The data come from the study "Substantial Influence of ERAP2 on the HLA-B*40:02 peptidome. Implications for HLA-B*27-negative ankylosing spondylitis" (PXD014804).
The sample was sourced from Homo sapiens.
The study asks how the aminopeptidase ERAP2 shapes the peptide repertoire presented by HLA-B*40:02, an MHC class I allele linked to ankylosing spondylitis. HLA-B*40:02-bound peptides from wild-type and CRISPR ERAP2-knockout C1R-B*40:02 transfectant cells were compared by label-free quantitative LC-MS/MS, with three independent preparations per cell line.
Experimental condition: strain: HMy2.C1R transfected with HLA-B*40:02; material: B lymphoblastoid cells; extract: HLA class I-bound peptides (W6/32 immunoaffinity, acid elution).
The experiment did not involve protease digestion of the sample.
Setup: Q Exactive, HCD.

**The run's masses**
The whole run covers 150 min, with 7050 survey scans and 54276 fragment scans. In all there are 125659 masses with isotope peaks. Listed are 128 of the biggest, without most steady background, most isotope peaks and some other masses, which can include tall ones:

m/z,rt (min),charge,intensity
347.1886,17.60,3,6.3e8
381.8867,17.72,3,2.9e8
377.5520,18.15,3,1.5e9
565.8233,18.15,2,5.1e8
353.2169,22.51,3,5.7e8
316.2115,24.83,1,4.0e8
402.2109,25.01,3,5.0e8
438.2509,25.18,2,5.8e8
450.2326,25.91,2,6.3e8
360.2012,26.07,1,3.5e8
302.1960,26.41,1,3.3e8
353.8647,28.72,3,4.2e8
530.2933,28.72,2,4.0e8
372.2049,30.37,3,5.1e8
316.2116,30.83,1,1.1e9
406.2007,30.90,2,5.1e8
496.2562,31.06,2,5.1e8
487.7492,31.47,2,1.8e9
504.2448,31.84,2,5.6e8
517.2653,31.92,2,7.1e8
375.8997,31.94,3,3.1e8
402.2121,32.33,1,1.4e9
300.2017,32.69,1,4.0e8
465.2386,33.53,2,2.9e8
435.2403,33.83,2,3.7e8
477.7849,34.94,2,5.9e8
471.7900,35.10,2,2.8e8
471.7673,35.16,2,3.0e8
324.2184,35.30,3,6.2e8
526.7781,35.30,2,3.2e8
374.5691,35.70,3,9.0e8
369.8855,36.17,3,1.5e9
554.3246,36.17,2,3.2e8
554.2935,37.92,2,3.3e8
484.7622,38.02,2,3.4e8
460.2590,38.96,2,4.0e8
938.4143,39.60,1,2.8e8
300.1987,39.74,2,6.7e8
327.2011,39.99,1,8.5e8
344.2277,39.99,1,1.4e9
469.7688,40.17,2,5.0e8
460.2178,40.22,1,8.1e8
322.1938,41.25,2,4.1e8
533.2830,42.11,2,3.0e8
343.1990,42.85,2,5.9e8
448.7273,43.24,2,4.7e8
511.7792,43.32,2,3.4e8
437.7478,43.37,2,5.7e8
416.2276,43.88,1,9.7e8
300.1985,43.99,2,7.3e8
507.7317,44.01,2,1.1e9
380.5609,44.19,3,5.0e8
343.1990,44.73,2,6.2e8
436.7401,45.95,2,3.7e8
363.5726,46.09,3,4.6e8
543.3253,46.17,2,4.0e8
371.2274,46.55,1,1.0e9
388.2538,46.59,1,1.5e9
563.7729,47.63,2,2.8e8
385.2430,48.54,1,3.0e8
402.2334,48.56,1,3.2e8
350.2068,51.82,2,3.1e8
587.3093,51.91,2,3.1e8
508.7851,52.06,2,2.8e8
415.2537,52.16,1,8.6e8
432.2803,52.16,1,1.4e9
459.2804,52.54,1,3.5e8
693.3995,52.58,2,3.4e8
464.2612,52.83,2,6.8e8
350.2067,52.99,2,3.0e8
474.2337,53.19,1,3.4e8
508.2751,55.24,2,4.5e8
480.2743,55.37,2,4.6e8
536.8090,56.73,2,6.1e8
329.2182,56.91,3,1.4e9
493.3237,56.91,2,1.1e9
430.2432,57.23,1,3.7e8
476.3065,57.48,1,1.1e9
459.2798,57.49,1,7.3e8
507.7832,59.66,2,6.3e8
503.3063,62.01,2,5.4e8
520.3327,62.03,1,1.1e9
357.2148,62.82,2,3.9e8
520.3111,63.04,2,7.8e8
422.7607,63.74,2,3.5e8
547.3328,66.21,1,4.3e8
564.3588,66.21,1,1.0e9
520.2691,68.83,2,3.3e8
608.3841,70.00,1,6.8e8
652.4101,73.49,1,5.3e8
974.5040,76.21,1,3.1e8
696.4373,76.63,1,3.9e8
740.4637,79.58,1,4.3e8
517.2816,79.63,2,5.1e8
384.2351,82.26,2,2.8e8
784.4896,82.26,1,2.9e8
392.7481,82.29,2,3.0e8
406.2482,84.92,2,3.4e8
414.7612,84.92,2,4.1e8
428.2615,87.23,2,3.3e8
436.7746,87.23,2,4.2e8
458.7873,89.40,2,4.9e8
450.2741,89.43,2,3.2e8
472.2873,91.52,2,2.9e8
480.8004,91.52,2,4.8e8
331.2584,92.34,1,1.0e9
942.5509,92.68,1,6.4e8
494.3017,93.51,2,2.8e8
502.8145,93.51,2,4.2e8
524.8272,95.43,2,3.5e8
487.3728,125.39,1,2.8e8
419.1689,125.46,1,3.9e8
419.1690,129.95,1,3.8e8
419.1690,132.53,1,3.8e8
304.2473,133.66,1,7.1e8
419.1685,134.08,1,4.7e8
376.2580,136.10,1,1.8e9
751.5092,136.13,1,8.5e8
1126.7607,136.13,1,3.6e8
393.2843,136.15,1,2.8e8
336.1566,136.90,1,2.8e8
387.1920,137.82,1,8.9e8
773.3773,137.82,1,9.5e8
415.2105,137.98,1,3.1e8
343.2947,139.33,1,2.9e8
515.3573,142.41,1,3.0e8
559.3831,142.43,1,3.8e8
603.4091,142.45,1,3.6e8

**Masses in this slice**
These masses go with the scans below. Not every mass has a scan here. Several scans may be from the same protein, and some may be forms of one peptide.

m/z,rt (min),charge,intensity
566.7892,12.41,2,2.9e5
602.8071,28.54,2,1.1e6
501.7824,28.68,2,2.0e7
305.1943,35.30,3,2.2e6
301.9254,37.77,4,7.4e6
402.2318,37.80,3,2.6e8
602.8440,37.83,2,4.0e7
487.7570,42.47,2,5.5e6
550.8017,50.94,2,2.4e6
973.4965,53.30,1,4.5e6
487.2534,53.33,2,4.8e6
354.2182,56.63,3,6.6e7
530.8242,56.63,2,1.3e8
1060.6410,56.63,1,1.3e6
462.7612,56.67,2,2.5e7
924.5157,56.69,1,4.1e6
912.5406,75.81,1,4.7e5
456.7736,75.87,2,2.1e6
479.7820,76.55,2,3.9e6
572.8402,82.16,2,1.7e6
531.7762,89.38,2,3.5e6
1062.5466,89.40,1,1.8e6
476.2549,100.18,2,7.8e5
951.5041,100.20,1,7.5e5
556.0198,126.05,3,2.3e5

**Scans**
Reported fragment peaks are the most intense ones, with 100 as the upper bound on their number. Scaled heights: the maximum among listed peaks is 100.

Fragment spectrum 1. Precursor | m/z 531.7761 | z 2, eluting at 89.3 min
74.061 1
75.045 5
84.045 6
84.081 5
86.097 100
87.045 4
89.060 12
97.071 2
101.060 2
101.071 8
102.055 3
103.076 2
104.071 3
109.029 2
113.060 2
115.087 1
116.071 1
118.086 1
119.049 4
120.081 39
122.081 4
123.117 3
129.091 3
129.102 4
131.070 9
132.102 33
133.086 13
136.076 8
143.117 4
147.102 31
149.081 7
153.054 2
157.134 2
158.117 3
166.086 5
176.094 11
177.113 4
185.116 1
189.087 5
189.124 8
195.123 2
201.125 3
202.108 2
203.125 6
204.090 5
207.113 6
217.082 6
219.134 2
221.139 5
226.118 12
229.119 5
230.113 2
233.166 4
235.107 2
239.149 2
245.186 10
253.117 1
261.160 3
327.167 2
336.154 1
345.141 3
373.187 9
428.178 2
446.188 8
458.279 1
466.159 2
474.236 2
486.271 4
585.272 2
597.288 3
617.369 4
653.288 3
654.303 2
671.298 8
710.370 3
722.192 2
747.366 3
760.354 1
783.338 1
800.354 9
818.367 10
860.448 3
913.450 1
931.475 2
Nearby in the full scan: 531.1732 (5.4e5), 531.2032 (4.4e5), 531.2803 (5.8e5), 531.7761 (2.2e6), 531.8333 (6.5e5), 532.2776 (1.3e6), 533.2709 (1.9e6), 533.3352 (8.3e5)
ID: SEQTPQFLL (0.99)
Source protein: DNA helicase MCM8 (MCM8, Q9UJA3)
Fragment ions:
imm. T 74.06
imm. E-H2O 84.05
imm. L/I 86.10
imm. Q 101.07
imm. E 102.06
imm. F 120.08
y1+ 132.10
a2+ 189.09
b2+ 217.08
int(PQ) 226.12
int(QT) 230.11
int(FL-CO) 233.17
y2+ 245.19
int(FL) 261.16
int(QTP) 327.17
b3+ 345.14
int(PQF) 373.19
b4-H2O+ 428.18
b4+ 446.19
int(TPQF) 474.24
int(PQFL) 486.27
y5+ 617.37
b6-H2O+ 653.29
b6+ 671.30
b7-H2O+ 800.35
b7+ 818.37
b8-H2O+ 913.45

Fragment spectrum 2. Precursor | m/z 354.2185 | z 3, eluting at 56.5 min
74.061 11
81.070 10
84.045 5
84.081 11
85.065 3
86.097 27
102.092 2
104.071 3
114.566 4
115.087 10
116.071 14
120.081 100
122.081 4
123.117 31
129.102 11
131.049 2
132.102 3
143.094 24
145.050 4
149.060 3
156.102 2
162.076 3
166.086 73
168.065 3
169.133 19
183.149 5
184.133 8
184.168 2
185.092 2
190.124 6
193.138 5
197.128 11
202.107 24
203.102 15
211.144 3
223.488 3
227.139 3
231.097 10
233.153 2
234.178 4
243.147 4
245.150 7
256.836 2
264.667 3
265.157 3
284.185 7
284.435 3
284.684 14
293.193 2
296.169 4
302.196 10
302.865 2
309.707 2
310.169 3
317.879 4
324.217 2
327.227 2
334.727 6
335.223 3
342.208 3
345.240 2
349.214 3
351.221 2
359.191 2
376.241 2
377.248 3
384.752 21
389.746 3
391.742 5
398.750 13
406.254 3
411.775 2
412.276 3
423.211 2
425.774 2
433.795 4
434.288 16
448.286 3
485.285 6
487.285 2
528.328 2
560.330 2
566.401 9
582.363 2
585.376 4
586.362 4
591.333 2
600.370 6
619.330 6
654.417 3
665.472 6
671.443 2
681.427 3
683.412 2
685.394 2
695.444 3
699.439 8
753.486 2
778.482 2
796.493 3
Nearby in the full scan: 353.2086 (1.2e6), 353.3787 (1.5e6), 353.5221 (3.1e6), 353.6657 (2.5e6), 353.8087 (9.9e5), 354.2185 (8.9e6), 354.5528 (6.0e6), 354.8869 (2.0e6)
ID: TEKKIPVVF (0.99)
Source protein: S-formylglutathione hydrolase (ESD, P10768)
Fragment ions:
a1+ 74.06
imm. E-H2O 84.05
imm. K-NH3 84.08
imm. L/I 86.10
imm. F 120.08
y1+ 166.09
a2+ 203.10
b2+ 231.10
y2+ 265.16
b6++ 349.21
b3+ 359.19
b7-H2O++ 389.75
b7++ 398.75
b8++ 448.29
b4+ 487.29
b5-H2O+ 582.36
b5+ 600.37
b7-H2O+ 778.48
b7+ 796.49

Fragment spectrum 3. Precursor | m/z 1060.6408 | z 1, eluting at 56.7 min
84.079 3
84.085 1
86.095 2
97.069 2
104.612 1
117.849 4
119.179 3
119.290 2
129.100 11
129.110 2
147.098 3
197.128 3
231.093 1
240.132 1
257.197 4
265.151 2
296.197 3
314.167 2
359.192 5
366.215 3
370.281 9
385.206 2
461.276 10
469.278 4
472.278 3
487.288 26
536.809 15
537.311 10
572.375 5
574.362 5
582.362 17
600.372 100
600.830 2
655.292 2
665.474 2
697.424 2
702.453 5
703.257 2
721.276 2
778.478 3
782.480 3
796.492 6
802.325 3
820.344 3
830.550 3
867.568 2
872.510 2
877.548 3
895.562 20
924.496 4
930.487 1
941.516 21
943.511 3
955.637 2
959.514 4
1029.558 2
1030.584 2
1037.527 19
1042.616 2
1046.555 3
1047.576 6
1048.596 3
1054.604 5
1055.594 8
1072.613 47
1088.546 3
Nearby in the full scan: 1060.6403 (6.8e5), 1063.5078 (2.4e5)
Same neutral mass as scan 2, in a different charge state and at about the same time. Recurring here: that scan's b3+, b4+, b5+ and b7+.
ID: TEKKIPVVF (0.99)
Source protein: S-formylglutathione hydrolase (ESD, P10768)
Fragment ions:
imm. K-NH3 84.08
imm. L/I 86.10
int(PV) 197.13
int(KK) 257.20
int(PVV) 296.20
b3+ 359.19
int(KKI) 370.28
y4+ 461.28
b4-H2O+ 469.28
b4+ 487.29
a5+ 572.38
y5+ 574.36
b5-H2O+ 582.36
b5+ 600.37
b6+ 697.42
y6+ 702.45
b7-H2O+ 778.48
b7+ 796.49
y7+ 830.55
a8+ 867.57
b8-H2O+ 877.55
b8+ 895.56

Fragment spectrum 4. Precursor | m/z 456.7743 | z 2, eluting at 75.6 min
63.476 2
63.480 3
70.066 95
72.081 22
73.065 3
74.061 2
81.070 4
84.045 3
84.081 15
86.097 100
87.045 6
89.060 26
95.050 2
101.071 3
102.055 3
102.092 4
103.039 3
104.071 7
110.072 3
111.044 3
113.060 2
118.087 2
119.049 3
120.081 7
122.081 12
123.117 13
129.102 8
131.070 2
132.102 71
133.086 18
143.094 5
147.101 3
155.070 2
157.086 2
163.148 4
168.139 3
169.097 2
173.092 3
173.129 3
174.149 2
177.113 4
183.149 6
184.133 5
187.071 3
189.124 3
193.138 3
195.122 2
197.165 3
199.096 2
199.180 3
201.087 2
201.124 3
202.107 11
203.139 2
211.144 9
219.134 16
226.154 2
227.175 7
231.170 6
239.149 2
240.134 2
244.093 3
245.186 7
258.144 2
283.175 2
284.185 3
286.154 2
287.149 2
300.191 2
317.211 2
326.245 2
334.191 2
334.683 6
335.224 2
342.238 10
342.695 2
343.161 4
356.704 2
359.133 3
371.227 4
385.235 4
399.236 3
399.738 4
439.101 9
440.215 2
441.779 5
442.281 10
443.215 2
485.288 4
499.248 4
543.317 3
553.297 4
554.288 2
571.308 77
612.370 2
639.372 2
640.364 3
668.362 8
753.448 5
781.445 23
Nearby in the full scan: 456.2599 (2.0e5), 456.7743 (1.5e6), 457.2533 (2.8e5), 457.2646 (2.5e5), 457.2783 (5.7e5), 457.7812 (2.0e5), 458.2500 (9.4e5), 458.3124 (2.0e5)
ID: KELEAPLI (0.95)
Source protein: Adhesion G protein-coupled receptor L2 (ADGRL2, O95490)
Fragment ions:
imm. P 70.07
imm. E-H2O 84.05
imm. K-NH3 84.08
imm. L/I 86.10
imm. E 102.06
y1+ 132.10
int(AP) 169.10
int(EA-CO) 173.09
int(PL-CO) 183.15
int(EA) 201.09
int(PL) 211.14
y2-H2O+ 227.18
b2-H2O+ 240.13
y2+ 245.19
b2+ 258.14
b5++ 286.15
b6++ 334.68
y3+ 342.24
b3+ 371.23
int(ELEA) 443.22
a5+ 543.32
b5-H2O+ 553.30
b5+ 571.31
a6+ 640.36
b6+ 668.36
a7+ 753.45
b7+ 781.45

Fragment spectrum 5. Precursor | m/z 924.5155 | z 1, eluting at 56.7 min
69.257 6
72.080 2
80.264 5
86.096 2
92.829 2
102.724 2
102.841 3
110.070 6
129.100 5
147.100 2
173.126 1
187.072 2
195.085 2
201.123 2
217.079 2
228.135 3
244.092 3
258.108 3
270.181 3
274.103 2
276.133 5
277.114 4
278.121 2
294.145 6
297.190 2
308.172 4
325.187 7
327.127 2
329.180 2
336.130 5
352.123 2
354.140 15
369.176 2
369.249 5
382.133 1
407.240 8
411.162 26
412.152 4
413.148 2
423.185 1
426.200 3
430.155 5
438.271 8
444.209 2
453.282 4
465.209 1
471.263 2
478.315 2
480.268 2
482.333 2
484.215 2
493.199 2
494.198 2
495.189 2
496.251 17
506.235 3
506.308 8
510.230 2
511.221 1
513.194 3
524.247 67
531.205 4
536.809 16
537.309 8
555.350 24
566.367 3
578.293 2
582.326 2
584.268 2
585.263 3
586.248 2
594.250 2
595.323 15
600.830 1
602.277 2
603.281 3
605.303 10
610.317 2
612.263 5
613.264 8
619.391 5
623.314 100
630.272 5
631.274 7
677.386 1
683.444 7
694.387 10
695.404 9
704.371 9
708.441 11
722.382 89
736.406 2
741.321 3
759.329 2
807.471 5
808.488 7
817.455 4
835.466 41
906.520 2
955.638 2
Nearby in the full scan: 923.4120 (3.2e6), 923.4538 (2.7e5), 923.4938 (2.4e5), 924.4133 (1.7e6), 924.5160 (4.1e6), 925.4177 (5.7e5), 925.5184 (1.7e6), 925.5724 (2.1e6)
ID: SEHGLVVIA (0.99)
Source protein: S-formylglutathione hydrolase (ESD, P10768)
Fragment ions:
imm. V 72.08
imm. L/I 86.10
imm. H 110.07
int(HG) 195.09
b2+ 217.08
int(GLV) 270.18
int(HGL) 308.17
b3+ 354.14
int(GLVV) 369.25
int(HGLV) 407.24
b4+ 411.16
a5+ 496.25
b5-H2O+ 506.24
b5+ 524.25
a6+ 595.32
b6-H2O+ 605.30
b6+ 623.31
a7+ 694.39
b7-H2O+ 704.37
y7+ 708.44
b7+ 722.38
a8+ 807.47
b8-H2O+ 817.46
b8+ 835.47

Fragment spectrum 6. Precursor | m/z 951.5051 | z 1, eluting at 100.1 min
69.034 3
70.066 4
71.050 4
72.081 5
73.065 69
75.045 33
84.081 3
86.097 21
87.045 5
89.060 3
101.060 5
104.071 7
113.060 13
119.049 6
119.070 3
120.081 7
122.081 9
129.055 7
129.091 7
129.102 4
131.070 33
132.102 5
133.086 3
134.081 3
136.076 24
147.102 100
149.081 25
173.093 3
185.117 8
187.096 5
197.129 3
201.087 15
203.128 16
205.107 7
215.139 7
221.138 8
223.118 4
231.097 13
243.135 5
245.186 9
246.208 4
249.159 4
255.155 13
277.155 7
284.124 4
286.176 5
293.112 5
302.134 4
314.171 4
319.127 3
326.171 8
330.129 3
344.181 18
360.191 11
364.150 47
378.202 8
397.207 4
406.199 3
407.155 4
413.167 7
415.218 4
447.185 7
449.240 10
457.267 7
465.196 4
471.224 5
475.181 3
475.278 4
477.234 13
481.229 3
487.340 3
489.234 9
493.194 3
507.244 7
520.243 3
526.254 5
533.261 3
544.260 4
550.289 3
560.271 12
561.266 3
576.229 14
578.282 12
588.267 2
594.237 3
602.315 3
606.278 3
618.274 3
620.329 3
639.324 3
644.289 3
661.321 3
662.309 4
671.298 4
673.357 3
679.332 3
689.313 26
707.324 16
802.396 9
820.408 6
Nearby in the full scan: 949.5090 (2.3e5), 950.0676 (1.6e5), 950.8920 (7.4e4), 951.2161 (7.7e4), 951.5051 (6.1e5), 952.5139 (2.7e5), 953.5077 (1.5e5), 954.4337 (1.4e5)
ID: AEYLTELL (0.90)
Source protein: ATP-dependent RNA helicase DDX54 (DDX54, Q8TDD1)
Fragment ions:
imm. L/I 86.10
y1+ 132.10
imm. Y 136.08
a2+ 173.09
b2+ 201.09
y2+ 245.19
int(LTE-H2O) 326.17
int(LTE) 344.18
int(YLT-H2O) 360.19
b3+ 364.15
int(YLT) 378.20
int(EYL) 406.20
a4+ 449.24
y4-H2O+ 457.27
y4+ 475.28
b4+ 477.23
int(EYLT) 507.24
a5+ 550.29
b5-H2O+ 560.27
b5+ 578.28
a6+ 679.33
b6-H2O+ 689.31
b6+ 707.32
b7-H2O+ 802.40
b7+ 820.41

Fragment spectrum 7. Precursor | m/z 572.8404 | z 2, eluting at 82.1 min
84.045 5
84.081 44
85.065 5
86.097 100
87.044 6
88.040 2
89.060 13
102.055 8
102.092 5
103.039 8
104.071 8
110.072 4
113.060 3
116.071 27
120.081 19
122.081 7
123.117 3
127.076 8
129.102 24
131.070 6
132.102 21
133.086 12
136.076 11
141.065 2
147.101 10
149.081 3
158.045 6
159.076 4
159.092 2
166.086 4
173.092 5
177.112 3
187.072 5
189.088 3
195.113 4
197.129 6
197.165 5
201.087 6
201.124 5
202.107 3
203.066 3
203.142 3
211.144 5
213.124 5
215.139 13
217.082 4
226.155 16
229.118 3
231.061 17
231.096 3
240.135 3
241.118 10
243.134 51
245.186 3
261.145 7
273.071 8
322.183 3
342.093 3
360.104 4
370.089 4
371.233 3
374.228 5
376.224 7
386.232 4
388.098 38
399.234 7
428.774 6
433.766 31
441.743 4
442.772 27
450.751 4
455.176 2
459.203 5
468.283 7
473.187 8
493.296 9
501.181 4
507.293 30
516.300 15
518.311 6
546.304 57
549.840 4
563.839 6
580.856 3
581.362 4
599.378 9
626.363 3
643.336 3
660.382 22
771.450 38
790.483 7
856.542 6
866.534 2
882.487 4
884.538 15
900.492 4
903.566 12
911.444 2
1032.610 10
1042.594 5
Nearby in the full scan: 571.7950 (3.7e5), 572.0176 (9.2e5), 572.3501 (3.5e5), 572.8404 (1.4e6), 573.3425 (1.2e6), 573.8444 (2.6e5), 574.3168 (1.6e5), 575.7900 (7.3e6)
ID: RELFPKLEL (0.99)
Source protein: Cohesin subunit SA-1 (STAG1, Q8WVM7)
Fragment ions:
imm. E-H2O 84.05
imm. K-NH3 84.08
imm. L/I 86.10
imm. E 102.06
imm. F 120.08
y1+ 132.10
int(PK) 226.16
y2-H2O+ 243.13
y2+ 261.15
b5++ 322.18
y3+ 374.23
b6++ 386.23
b3+ 399.23
b7-H2O++ 433.77
b7++ 442.77
int(PKLE) 468.28
b8++ 507.29
a4+ 518.31
b4+ 546.30
precursor-H2O++ 563.84
y5-H2O+ 581.36
y5+ 599.38
b6+ 771.45
a7+ 856.54
b7-H2O+ 866.53
b7+ 884.54

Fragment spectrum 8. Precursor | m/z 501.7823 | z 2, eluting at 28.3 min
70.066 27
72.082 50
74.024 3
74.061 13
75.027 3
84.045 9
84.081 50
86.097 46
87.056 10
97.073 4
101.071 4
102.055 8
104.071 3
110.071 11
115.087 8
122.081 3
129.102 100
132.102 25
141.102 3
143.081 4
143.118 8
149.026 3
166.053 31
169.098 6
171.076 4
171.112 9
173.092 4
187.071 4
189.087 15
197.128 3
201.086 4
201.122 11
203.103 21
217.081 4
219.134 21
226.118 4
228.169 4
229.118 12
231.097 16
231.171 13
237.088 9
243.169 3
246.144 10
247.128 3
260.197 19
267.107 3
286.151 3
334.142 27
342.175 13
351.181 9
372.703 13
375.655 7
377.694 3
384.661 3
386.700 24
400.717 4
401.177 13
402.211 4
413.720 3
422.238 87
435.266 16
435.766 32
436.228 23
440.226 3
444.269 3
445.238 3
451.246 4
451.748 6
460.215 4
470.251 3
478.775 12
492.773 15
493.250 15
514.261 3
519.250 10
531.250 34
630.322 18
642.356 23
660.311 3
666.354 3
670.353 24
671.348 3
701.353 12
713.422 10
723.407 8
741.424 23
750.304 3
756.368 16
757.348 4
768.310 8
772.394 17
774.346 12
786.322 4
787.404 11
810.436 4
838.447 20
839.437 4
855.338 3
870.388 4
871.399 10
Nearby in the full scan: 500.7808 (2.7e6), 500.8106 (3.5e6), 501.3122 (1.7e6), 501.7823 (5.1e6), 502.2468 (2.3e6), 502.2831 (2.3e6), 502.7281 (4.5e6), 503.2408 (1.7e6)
ID: REDTKAAVL (0.80)
Source protein: ATP-dependent RNA helicase DDX54 (DDX54, Q8TDD1), if the peptide is right
Fragment ions:
imm. V 72.08
imm. T 74.06
imm. E-H2O 84.05
imm. K-NH3 84.08
imm. L/I 86.10
imm. E 102.06
y1+ 132.10
y2+ 231.17
b2+ 286.15
b6-H2O++ 342.18
b6++ 351.18
b7-H2O++ 377.69
b7++ 386.70
b3+ 401.18
b8++ 436.23
precursor-H2O++ 492.77
b5+ 630.32
b6+ 701.35
b7+ 772.39

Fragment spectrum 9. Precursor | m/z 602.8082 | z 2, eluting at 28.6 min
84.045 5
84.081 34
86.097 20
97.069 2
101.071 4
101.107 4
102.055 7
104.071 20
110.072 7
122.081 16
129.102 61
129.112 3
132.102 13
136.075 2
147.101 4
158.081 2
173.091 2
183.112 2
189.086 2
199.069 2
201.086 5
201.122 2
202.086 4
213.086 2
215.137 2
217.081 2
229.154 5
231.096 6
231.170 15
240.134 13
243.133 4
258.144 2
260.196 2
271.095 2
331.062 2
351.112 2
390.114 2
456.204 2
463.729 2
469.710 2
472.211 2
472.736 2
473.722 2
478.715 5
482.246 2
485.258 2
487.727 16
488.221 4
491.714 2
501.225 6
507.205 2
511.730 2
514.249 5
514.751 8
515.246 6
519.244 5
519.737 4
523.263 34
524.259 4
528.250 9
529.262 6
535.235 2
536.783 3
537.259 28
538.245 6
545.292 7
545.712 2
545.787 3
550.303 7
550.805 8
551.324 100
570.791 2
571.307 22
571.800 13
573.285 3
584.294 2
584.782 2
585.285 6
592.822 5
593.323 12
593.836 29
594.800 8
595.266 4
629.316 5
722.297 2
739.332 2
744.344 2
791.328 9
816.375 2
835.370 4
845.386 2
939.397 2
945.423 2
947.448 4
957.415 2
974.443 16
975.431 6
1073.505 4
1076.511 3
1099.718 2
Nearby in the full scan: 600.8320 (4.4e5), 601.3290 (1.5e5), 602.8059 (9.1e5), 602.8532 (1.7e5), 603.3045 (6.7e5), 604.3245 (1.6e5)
ID: KENEKDTEVL (0.99)
Source protein: Macoilin (MACO1, Q8N5G2)
Fragment ions:
imm. E-H2O 84.05
imm. K-NH3 84.08
imm. L/I 86.10
a1+ 101.11
imm. E 102.06
y1+ 132.10
y2+ 231.17
b2-H2O+ 240.13
b2+ 258.14
b8-H2O++ 478.72
b8++ 487.73
b4+ 501.23
b9-H2O++ 528.25
b9++ 537.26
b5+ 629.32
b6+ 744.34
b7+ 845.39
b8-NH3+ 957.42
b8+ 974.44
b9+ 1073.51
y9+ 1076.51

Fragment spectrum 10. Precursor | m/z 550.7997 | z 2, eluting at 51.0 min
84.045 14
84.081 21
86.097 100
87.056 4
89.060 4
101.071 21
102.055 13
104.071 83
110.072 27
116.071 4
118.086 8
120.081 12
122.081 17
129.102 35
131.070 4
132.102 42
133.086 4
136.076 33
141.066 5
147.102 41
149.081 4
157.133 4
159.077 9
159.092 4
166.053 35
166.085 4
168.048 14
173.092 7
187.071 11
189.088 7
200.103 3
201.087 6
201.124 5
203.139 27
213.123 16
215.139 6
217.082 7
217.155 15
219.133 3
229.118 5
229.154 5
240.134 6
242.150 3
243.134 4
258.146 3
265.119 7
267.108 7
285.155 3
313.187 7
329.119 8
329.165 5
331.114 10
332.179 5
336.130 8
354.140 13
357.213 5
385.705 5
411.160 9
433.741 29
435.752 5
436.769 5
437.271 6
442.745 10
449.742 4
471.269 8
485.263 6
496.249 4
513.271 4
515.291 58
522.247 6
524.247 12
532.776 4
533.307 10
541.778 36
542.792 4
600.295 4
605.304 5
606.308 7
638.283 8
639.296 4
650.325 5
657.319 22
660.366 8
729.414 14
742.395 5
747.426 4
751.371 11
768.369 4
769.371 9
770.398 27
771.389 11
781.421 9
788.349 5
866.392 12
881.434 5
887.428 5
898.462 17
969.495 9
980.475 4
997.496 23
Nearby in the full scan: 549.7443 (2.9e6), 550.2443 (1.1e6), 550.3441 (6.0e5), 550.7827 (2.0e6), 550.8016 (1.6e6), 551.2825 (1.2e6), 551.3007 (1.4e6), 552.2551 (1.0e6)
ID: KEVNEGIQAL (0.95)
Source protein: Formin-binding protein 4 (FNBP4, Q8N3X1)
Fragment ions:
imm. E-H2O 84.05
imm. K-NH3 84.08
imm. L/I 86.10
imm. N 87.06
imm. Q 101.07
imm. E 102.06
y1+ 132.10
y2+ 203.14
b2-H2O+ 240.13
b2+ 258.15
y3-H2O+ 313.19
b6++ 329.17
b3+ 357.21
b7++ 385.71
b8++ 449.74
b9++ 485.26
b5+ 600.30
b6+ 657.32
b7+ 770.40
b8-NH3+ 881.43
b8+ 898.46
b9+ 969.50

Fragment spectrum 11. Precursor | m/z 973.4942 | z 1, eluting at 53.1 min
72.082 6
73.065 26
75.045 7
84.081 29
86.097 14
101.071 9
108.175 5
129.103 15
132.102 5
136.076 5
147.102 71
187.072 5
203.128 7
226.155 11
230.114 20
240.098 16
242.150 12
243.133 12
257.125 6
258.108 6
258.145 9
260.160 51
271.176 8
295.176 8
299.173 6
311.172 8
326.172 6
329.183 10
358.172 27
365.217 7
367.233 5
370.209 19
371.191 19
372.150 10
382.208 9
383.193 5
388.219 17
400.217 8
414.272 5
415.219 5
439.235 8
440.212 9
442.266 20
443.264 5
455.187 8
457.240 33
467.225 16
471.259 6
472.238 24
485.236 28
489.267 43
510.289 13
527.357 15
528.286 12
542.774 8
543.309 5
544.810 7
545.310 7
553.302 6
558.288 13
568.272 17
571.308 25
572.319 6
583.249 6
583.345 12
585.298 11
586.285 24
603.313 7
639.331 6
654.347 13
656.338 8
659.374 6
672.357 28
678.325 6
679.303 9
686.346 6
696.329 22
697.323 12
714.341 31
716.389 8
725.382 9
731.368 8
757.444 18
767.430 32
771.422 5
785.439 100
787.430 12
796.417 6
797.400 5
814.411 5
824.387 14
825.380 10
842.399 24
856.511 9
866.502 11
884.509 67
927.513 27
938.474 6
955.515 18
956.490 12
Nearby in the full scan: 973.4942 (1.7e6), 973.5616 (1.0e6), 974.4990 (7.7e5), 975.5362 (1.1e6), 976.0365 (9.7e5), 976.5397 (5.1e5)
ID: GEAGGITQQI (0.99)
Source protein: Eukaryotic translation initiation factor 5B (EIF5B, O60841)
Fragment ions:
imm. L/I 86.10
imm. Q 101.07
y1+ 132.10
b2+ 187.07
a3+ 230.11
y2-H2O+ 242.15
b3+ 258.11
y2+ 260.16
int(AGGI) 299.17
int(GGIT) 329.18
int(TQQ) 358.17
y3-H2O+ 370.21
b5+ 372.15
y3+ 388.22
int(GITQ) 400.22
a6+ 457.24
b6-H2O+ 467.23
y4-H2O+ 471.26
b6+ 485.24
y4+ 489.27
a7+ 558.29
b7-H2O+ 568.27
b7+ 586.29
y6+ 659.37
a8+ 686.35
b8-H2O+ 696.33
b8-NH3+ 697.32
b8+ 714.34
y7+ 716.39
y8+ 787.43
b9-H2O+ 824.39
b9-NH3+ 825.38
b9+ 842.40

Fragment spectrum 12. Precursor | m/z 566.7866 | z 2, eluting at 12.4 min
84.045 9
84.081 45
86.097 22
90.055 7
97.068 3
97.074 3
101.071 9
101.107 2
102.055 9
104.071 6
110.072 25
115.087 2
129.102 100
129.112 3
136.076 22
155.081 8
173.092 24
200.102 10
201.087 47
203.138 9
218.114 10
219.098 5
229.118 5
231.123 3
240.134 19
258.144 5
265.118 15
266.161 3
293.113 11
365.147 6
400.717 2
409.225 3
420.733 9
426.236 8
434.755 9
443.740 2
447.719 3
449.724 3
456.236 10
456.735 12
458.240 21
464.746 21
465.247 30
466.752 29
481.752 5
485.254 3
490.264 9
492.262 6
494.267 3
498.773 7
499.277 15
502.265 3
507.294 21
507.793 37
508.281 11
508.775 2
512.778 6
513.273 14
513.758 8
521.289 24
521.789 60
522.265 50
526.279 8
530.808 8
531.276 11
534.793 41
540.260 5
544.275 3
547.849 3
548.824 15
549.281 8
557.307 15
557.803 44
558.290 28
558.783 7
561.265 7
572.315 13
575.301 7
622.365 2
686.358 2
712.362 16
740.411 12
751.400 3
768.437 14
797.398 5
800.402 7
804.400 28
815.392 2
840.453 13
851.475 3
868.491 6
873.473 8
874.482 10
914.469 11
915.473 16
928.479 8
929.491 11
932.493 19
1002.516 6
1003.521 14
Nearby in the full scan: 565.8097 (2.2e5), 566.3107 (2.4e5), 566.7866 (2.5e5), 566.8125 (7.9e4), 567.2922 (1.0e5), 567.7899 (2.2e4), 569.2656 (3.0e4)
ID: YEKHKEVEA (0.99)
Source protein: Eukaryotic translation initiation factor 5B (EIF5B, O60841)
Fragment ions:
imm. E-H2O 84.05
imm. K-NH3 84.08
y1+ 90.06
imm. K 101.11
imm. E 102.06
imm. H 110.07
imm. Y 136.08
y2-H2O+ 201.09
y2+ 219.10
a2+ 265.12
b2+ 293.11
y7++ 420.73
y8++ 485.25
b8-NH3++ 513.76
b8++ 522.27
b4-H2O+ 540.26
y5+ 575.30
b5+ 686.36
y6+ 712.36
b6-H2O+ 797.40
b6+ 815.39
y7+ 840.45
b7+ 914.47

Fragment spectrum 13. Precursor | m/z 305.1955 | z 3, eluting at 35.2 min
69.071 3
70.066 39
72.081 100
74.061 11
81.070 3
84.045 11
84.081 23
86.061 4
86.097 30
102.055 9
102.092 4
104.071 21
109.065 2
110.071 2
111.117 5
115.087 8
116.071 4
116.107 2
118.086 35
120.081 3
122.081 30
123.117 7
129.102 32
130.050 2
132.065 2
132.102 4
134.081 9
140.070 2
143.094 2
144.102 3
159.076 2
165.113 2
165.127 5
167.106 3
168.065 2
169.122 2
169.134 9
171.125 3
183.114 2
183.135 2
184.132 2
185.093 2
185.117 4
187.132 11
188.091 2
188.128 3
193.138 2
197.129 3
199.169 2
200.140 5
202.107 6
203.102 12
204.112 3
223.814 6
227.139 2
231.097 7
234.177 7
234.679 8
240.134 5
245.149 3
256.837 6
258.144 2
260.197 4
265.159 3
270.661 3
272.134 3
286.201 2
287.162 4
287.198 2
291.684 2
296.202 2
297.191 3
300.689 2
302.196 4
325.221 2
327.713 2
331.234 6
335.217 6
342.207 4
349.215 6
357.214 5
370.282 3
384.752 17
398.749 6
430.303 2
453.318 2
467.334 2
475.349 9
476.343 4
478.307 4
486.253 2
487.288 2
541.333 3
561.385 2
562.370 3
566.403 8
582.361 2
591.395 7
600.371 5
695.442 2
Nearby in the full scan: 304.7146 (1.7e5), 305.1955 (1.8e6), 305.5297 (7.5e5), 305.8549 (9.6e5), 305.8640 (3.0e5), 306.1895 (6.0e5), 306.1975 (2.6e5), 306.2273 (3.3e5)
Against scan 2, this peptide measures about 147.07 Da lighter. Recurring here: that scan's b2+, b4+, b5+, b6++ and b7++. Shifted by that mass: that scan's y2+ to 118.09 (y1+ here).
ID: TEKKIPVV (0.80)
Source protein: S-formylglutathione hydrolase (ESD, P10768), if the peptide is right
Fragment ions:
imm. P 70.07
imm. V 72.08
a1+ 74.06
imm. E-H2O 84.05
imm. K-NH3 84.08
imm. L/I 86.10
imm. E 102.06
y1+ 118.09
a2+ 203.10
b2+ 231.10
b5-H2O++ 291.68
b5++ 300.69
b6++ 349.22
int(KKI) 370.28
b7++ 398.75
int(KKIP) 467.33
b4+ 487.29
b5-H2O+ 582.36
b5+ 600.37

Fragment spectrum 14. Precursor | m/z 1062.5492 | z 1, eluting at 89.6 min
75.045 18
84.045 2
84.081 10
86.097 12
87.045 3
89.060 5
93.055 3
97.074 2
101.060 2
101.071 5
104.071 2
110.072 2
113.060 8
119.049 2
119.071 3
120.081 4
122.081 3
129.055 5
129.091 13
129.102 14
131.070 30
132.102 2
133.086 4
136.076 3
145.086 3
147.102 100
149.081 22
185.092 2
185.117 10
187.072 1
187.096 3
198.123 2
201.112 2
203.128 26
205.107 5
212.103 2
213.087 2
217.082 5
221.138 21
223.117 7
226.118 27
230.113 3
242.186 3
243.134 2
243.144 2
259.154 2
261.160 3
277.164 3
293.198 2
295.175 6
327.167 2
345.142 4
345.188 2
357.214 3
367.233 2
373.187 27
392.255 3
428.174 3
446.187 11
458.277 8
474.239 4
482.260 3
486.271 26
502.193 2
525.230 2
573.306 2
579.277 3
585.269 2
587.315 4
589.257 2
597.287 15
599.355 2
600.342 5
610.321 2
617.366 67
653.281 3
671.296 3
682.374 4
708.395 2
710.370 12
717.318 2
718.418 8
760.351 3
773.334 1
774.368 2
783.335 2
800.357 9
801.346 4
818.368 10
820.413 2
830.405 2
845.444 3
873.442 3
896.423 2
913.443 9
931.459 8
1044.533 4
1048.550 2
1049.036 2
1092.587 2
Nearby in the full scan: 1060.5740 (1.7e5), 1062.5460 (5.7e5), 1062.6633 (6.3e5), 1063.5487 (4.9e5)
Same neutral mass as scan 1, in a different charge state and at about the same time. Shared peaks include scan 1's b2+, b3+, b4+, b6+, b7+, y1+ and y5+.
ID: SEQTPQFLL (0.99)
Source protein: DNA helicase MCM8 (MCM8, Q9UJA3)
Fragment ions:
imm. E-H2O 84.05
imm. L/I 86.10
imm. Q 101.07
imm. F 120.08
y1+ 132.10
b2+ 217.08
int(QTP) 327.17
b3+ 345.14
int(PQF) 373.19
y3+ 392.26
b4-H2O+ 428.17
b4+ 446.19
int(PQFL) 486.27
b5-H2O+ 525.23
y5-NH3+ 600.34
y5+ 617.37
b6-H2O+ 653.28
b6+ 671.30
y6+ 718.42
b7-H2O+ 800.36
b7-NH3+ 801.35
b7+ 818.37
b8-H2O+ 913.44
b8+ 931.46
precursor-H2O+ 1044.53

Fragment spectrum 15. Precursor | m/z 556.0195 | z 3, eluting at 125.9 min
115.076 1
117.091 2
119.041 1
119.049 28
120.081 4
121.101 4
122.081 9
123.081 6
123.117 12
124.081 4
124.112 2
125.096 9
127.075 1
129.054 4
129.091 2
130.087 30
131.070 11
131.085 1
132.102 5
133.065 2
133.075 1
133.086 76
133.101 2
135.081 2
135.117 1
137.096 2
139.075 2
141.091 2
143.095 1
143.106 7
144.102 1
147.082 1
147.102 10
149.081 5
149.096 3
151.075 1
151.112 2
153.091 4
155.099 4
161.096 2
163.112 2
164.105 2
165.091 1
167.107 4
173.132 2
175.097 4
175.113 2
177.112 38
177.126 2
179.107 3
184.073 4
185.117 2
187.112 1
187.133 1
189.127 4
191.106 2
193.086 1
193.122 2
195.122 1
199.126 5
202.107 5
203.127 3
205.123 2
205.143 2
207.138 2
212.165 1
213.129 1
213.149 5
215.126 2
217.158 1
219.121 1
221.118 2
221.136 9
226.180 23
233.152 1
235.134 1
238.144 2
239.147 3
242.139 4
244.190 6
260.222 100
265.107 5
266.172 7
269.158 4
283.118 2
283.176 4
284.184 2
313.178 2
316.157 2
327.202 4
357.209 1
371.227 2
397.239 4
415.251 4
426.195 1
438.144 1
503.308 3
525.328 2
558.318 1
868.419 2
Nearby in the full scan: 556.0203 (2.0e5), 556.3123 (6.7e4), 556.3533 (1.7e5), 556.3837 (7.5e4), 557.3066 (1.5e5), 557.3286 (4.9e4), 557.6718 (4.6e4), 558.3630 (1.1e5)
ID: unassigned

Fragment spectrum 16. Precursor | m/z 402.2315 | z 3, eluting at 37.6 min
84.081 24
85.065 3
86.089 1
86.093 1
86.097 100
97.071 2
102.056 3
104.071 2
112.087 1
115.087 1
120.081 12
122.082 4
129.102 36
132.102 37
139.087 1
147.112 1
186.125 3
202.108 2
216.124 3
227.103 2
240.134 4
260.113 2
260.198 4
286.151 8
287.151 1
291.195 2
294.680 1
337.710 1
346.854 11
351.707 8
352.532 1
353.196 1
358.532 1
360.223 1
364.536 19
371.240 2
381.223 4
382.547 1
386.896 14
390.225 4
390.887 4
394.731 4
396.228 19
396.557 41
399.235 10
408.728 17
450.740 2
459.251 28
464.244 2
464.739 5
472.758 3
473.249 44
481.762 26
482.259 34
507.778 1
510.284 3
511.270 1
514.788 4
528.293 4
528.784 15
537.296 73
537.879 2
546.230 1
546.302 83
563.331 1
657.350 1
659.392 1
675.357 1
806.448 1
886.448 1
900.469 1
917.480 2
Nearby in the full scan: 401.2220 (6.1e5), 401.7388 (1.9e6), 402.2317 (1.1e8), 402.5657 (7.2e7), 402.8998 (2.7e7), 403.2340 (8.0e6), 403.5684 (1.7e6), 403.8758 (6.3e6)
ID: REIFRNEKL (0.99)
Source protein: DNA-directed RNA polymerases I and III subunit RPAC1 (POLR1C, O15160)
Fragment ions:
imm. K-NH3 84.08
imm. L/I 86.10
imm. E 102.06
imm. R-NH3 112.09
imm. F 120.08
y1+ 132.10
y2+ 260.20
b2+ 286.15
b5++ 351.71
a3+ 371.24
b3-H2O+ 381.22
precursor-H2O+++ 396.23
precursor-NH3+++ 396.56
b3+ 399.24
b6++ 408.73
b7-H2O++ 464.24
b7-NH3++ 464.74
b7++ 473.25
b4-H2O+ 528.29
b8-NH3++ 528.78
b8++ 537.30
b4+ 546.30
y6+ 806.45

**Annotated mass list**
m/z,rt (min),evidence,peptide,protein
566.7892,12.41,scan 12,YEKHKEVEA,EIF5B
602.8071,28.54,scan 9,KENEKDTEVL,MACO1
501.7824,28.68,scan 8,REDTKAAVL (uncertain),"DDX54, if the peptide is right"
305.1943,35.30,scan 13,TEKKIPVV (uncertain),"ESD, if the peptide is right"
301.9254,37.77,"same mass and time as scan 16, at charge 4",REIFRNEKL,POLR1C
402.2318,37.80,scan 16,REIFRNEKL,POLR1C
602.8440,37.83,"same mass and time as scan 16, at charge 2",REIFRNEKL,POLR1C
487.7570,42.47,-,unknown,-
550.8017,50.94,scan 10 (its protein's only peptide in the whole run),KEVNEGIQAL,FNBP4 (rests on one peptide)
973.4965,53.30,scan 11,GEAGGITQQI,EIF5B
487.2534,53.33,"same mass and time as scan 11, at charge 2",GEAGGITQQI,EIF5B
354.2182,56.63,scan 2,TEKKIPVVF,ESD
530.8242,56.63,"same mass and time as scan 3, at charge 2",TEKKIPVVF,ESD
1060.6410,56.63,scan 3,TEKKIPVVF,ESD
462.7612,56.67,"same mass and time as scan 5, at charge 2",SEHGLVVIA,ESD
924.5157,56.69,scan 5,SEHGLVVIA,ESD
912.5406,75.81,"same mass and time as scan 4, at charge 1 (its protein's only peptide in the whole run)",KELEAPLI,ADGRL2 (rests on one peptide)
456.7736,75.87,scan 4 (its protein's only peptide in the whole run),KELEAPLI,ADGRL2 (rests on one peptide)
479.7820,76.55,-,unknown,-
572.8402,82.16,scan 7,RELFPKLEL,STAG1
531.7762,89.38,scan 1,SEQTPQFLL,MCM8
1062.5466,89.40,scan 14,SEQTPQFLL,MCM8
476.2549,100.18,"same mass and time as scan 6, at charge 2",AEYLTELL,DDX54
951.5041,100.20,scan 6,AEYLTELL,DDX54
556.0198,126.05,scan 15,unknown,-

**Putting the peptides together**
- Scans 2, 3 and 5: 2 peptides of S-formylglutathione hydrolase (ESD, P10768). These scans cover residues 72-80 and 244-252 of its 282 residues. Scan 13 may belong here too.
- Scans 11 and 12: 2 peptides of Eukaryotic translation initiation factor 5B (EIF5B, O60841). These scans cover residues 659-668 and 919-927 of its 1220 residues.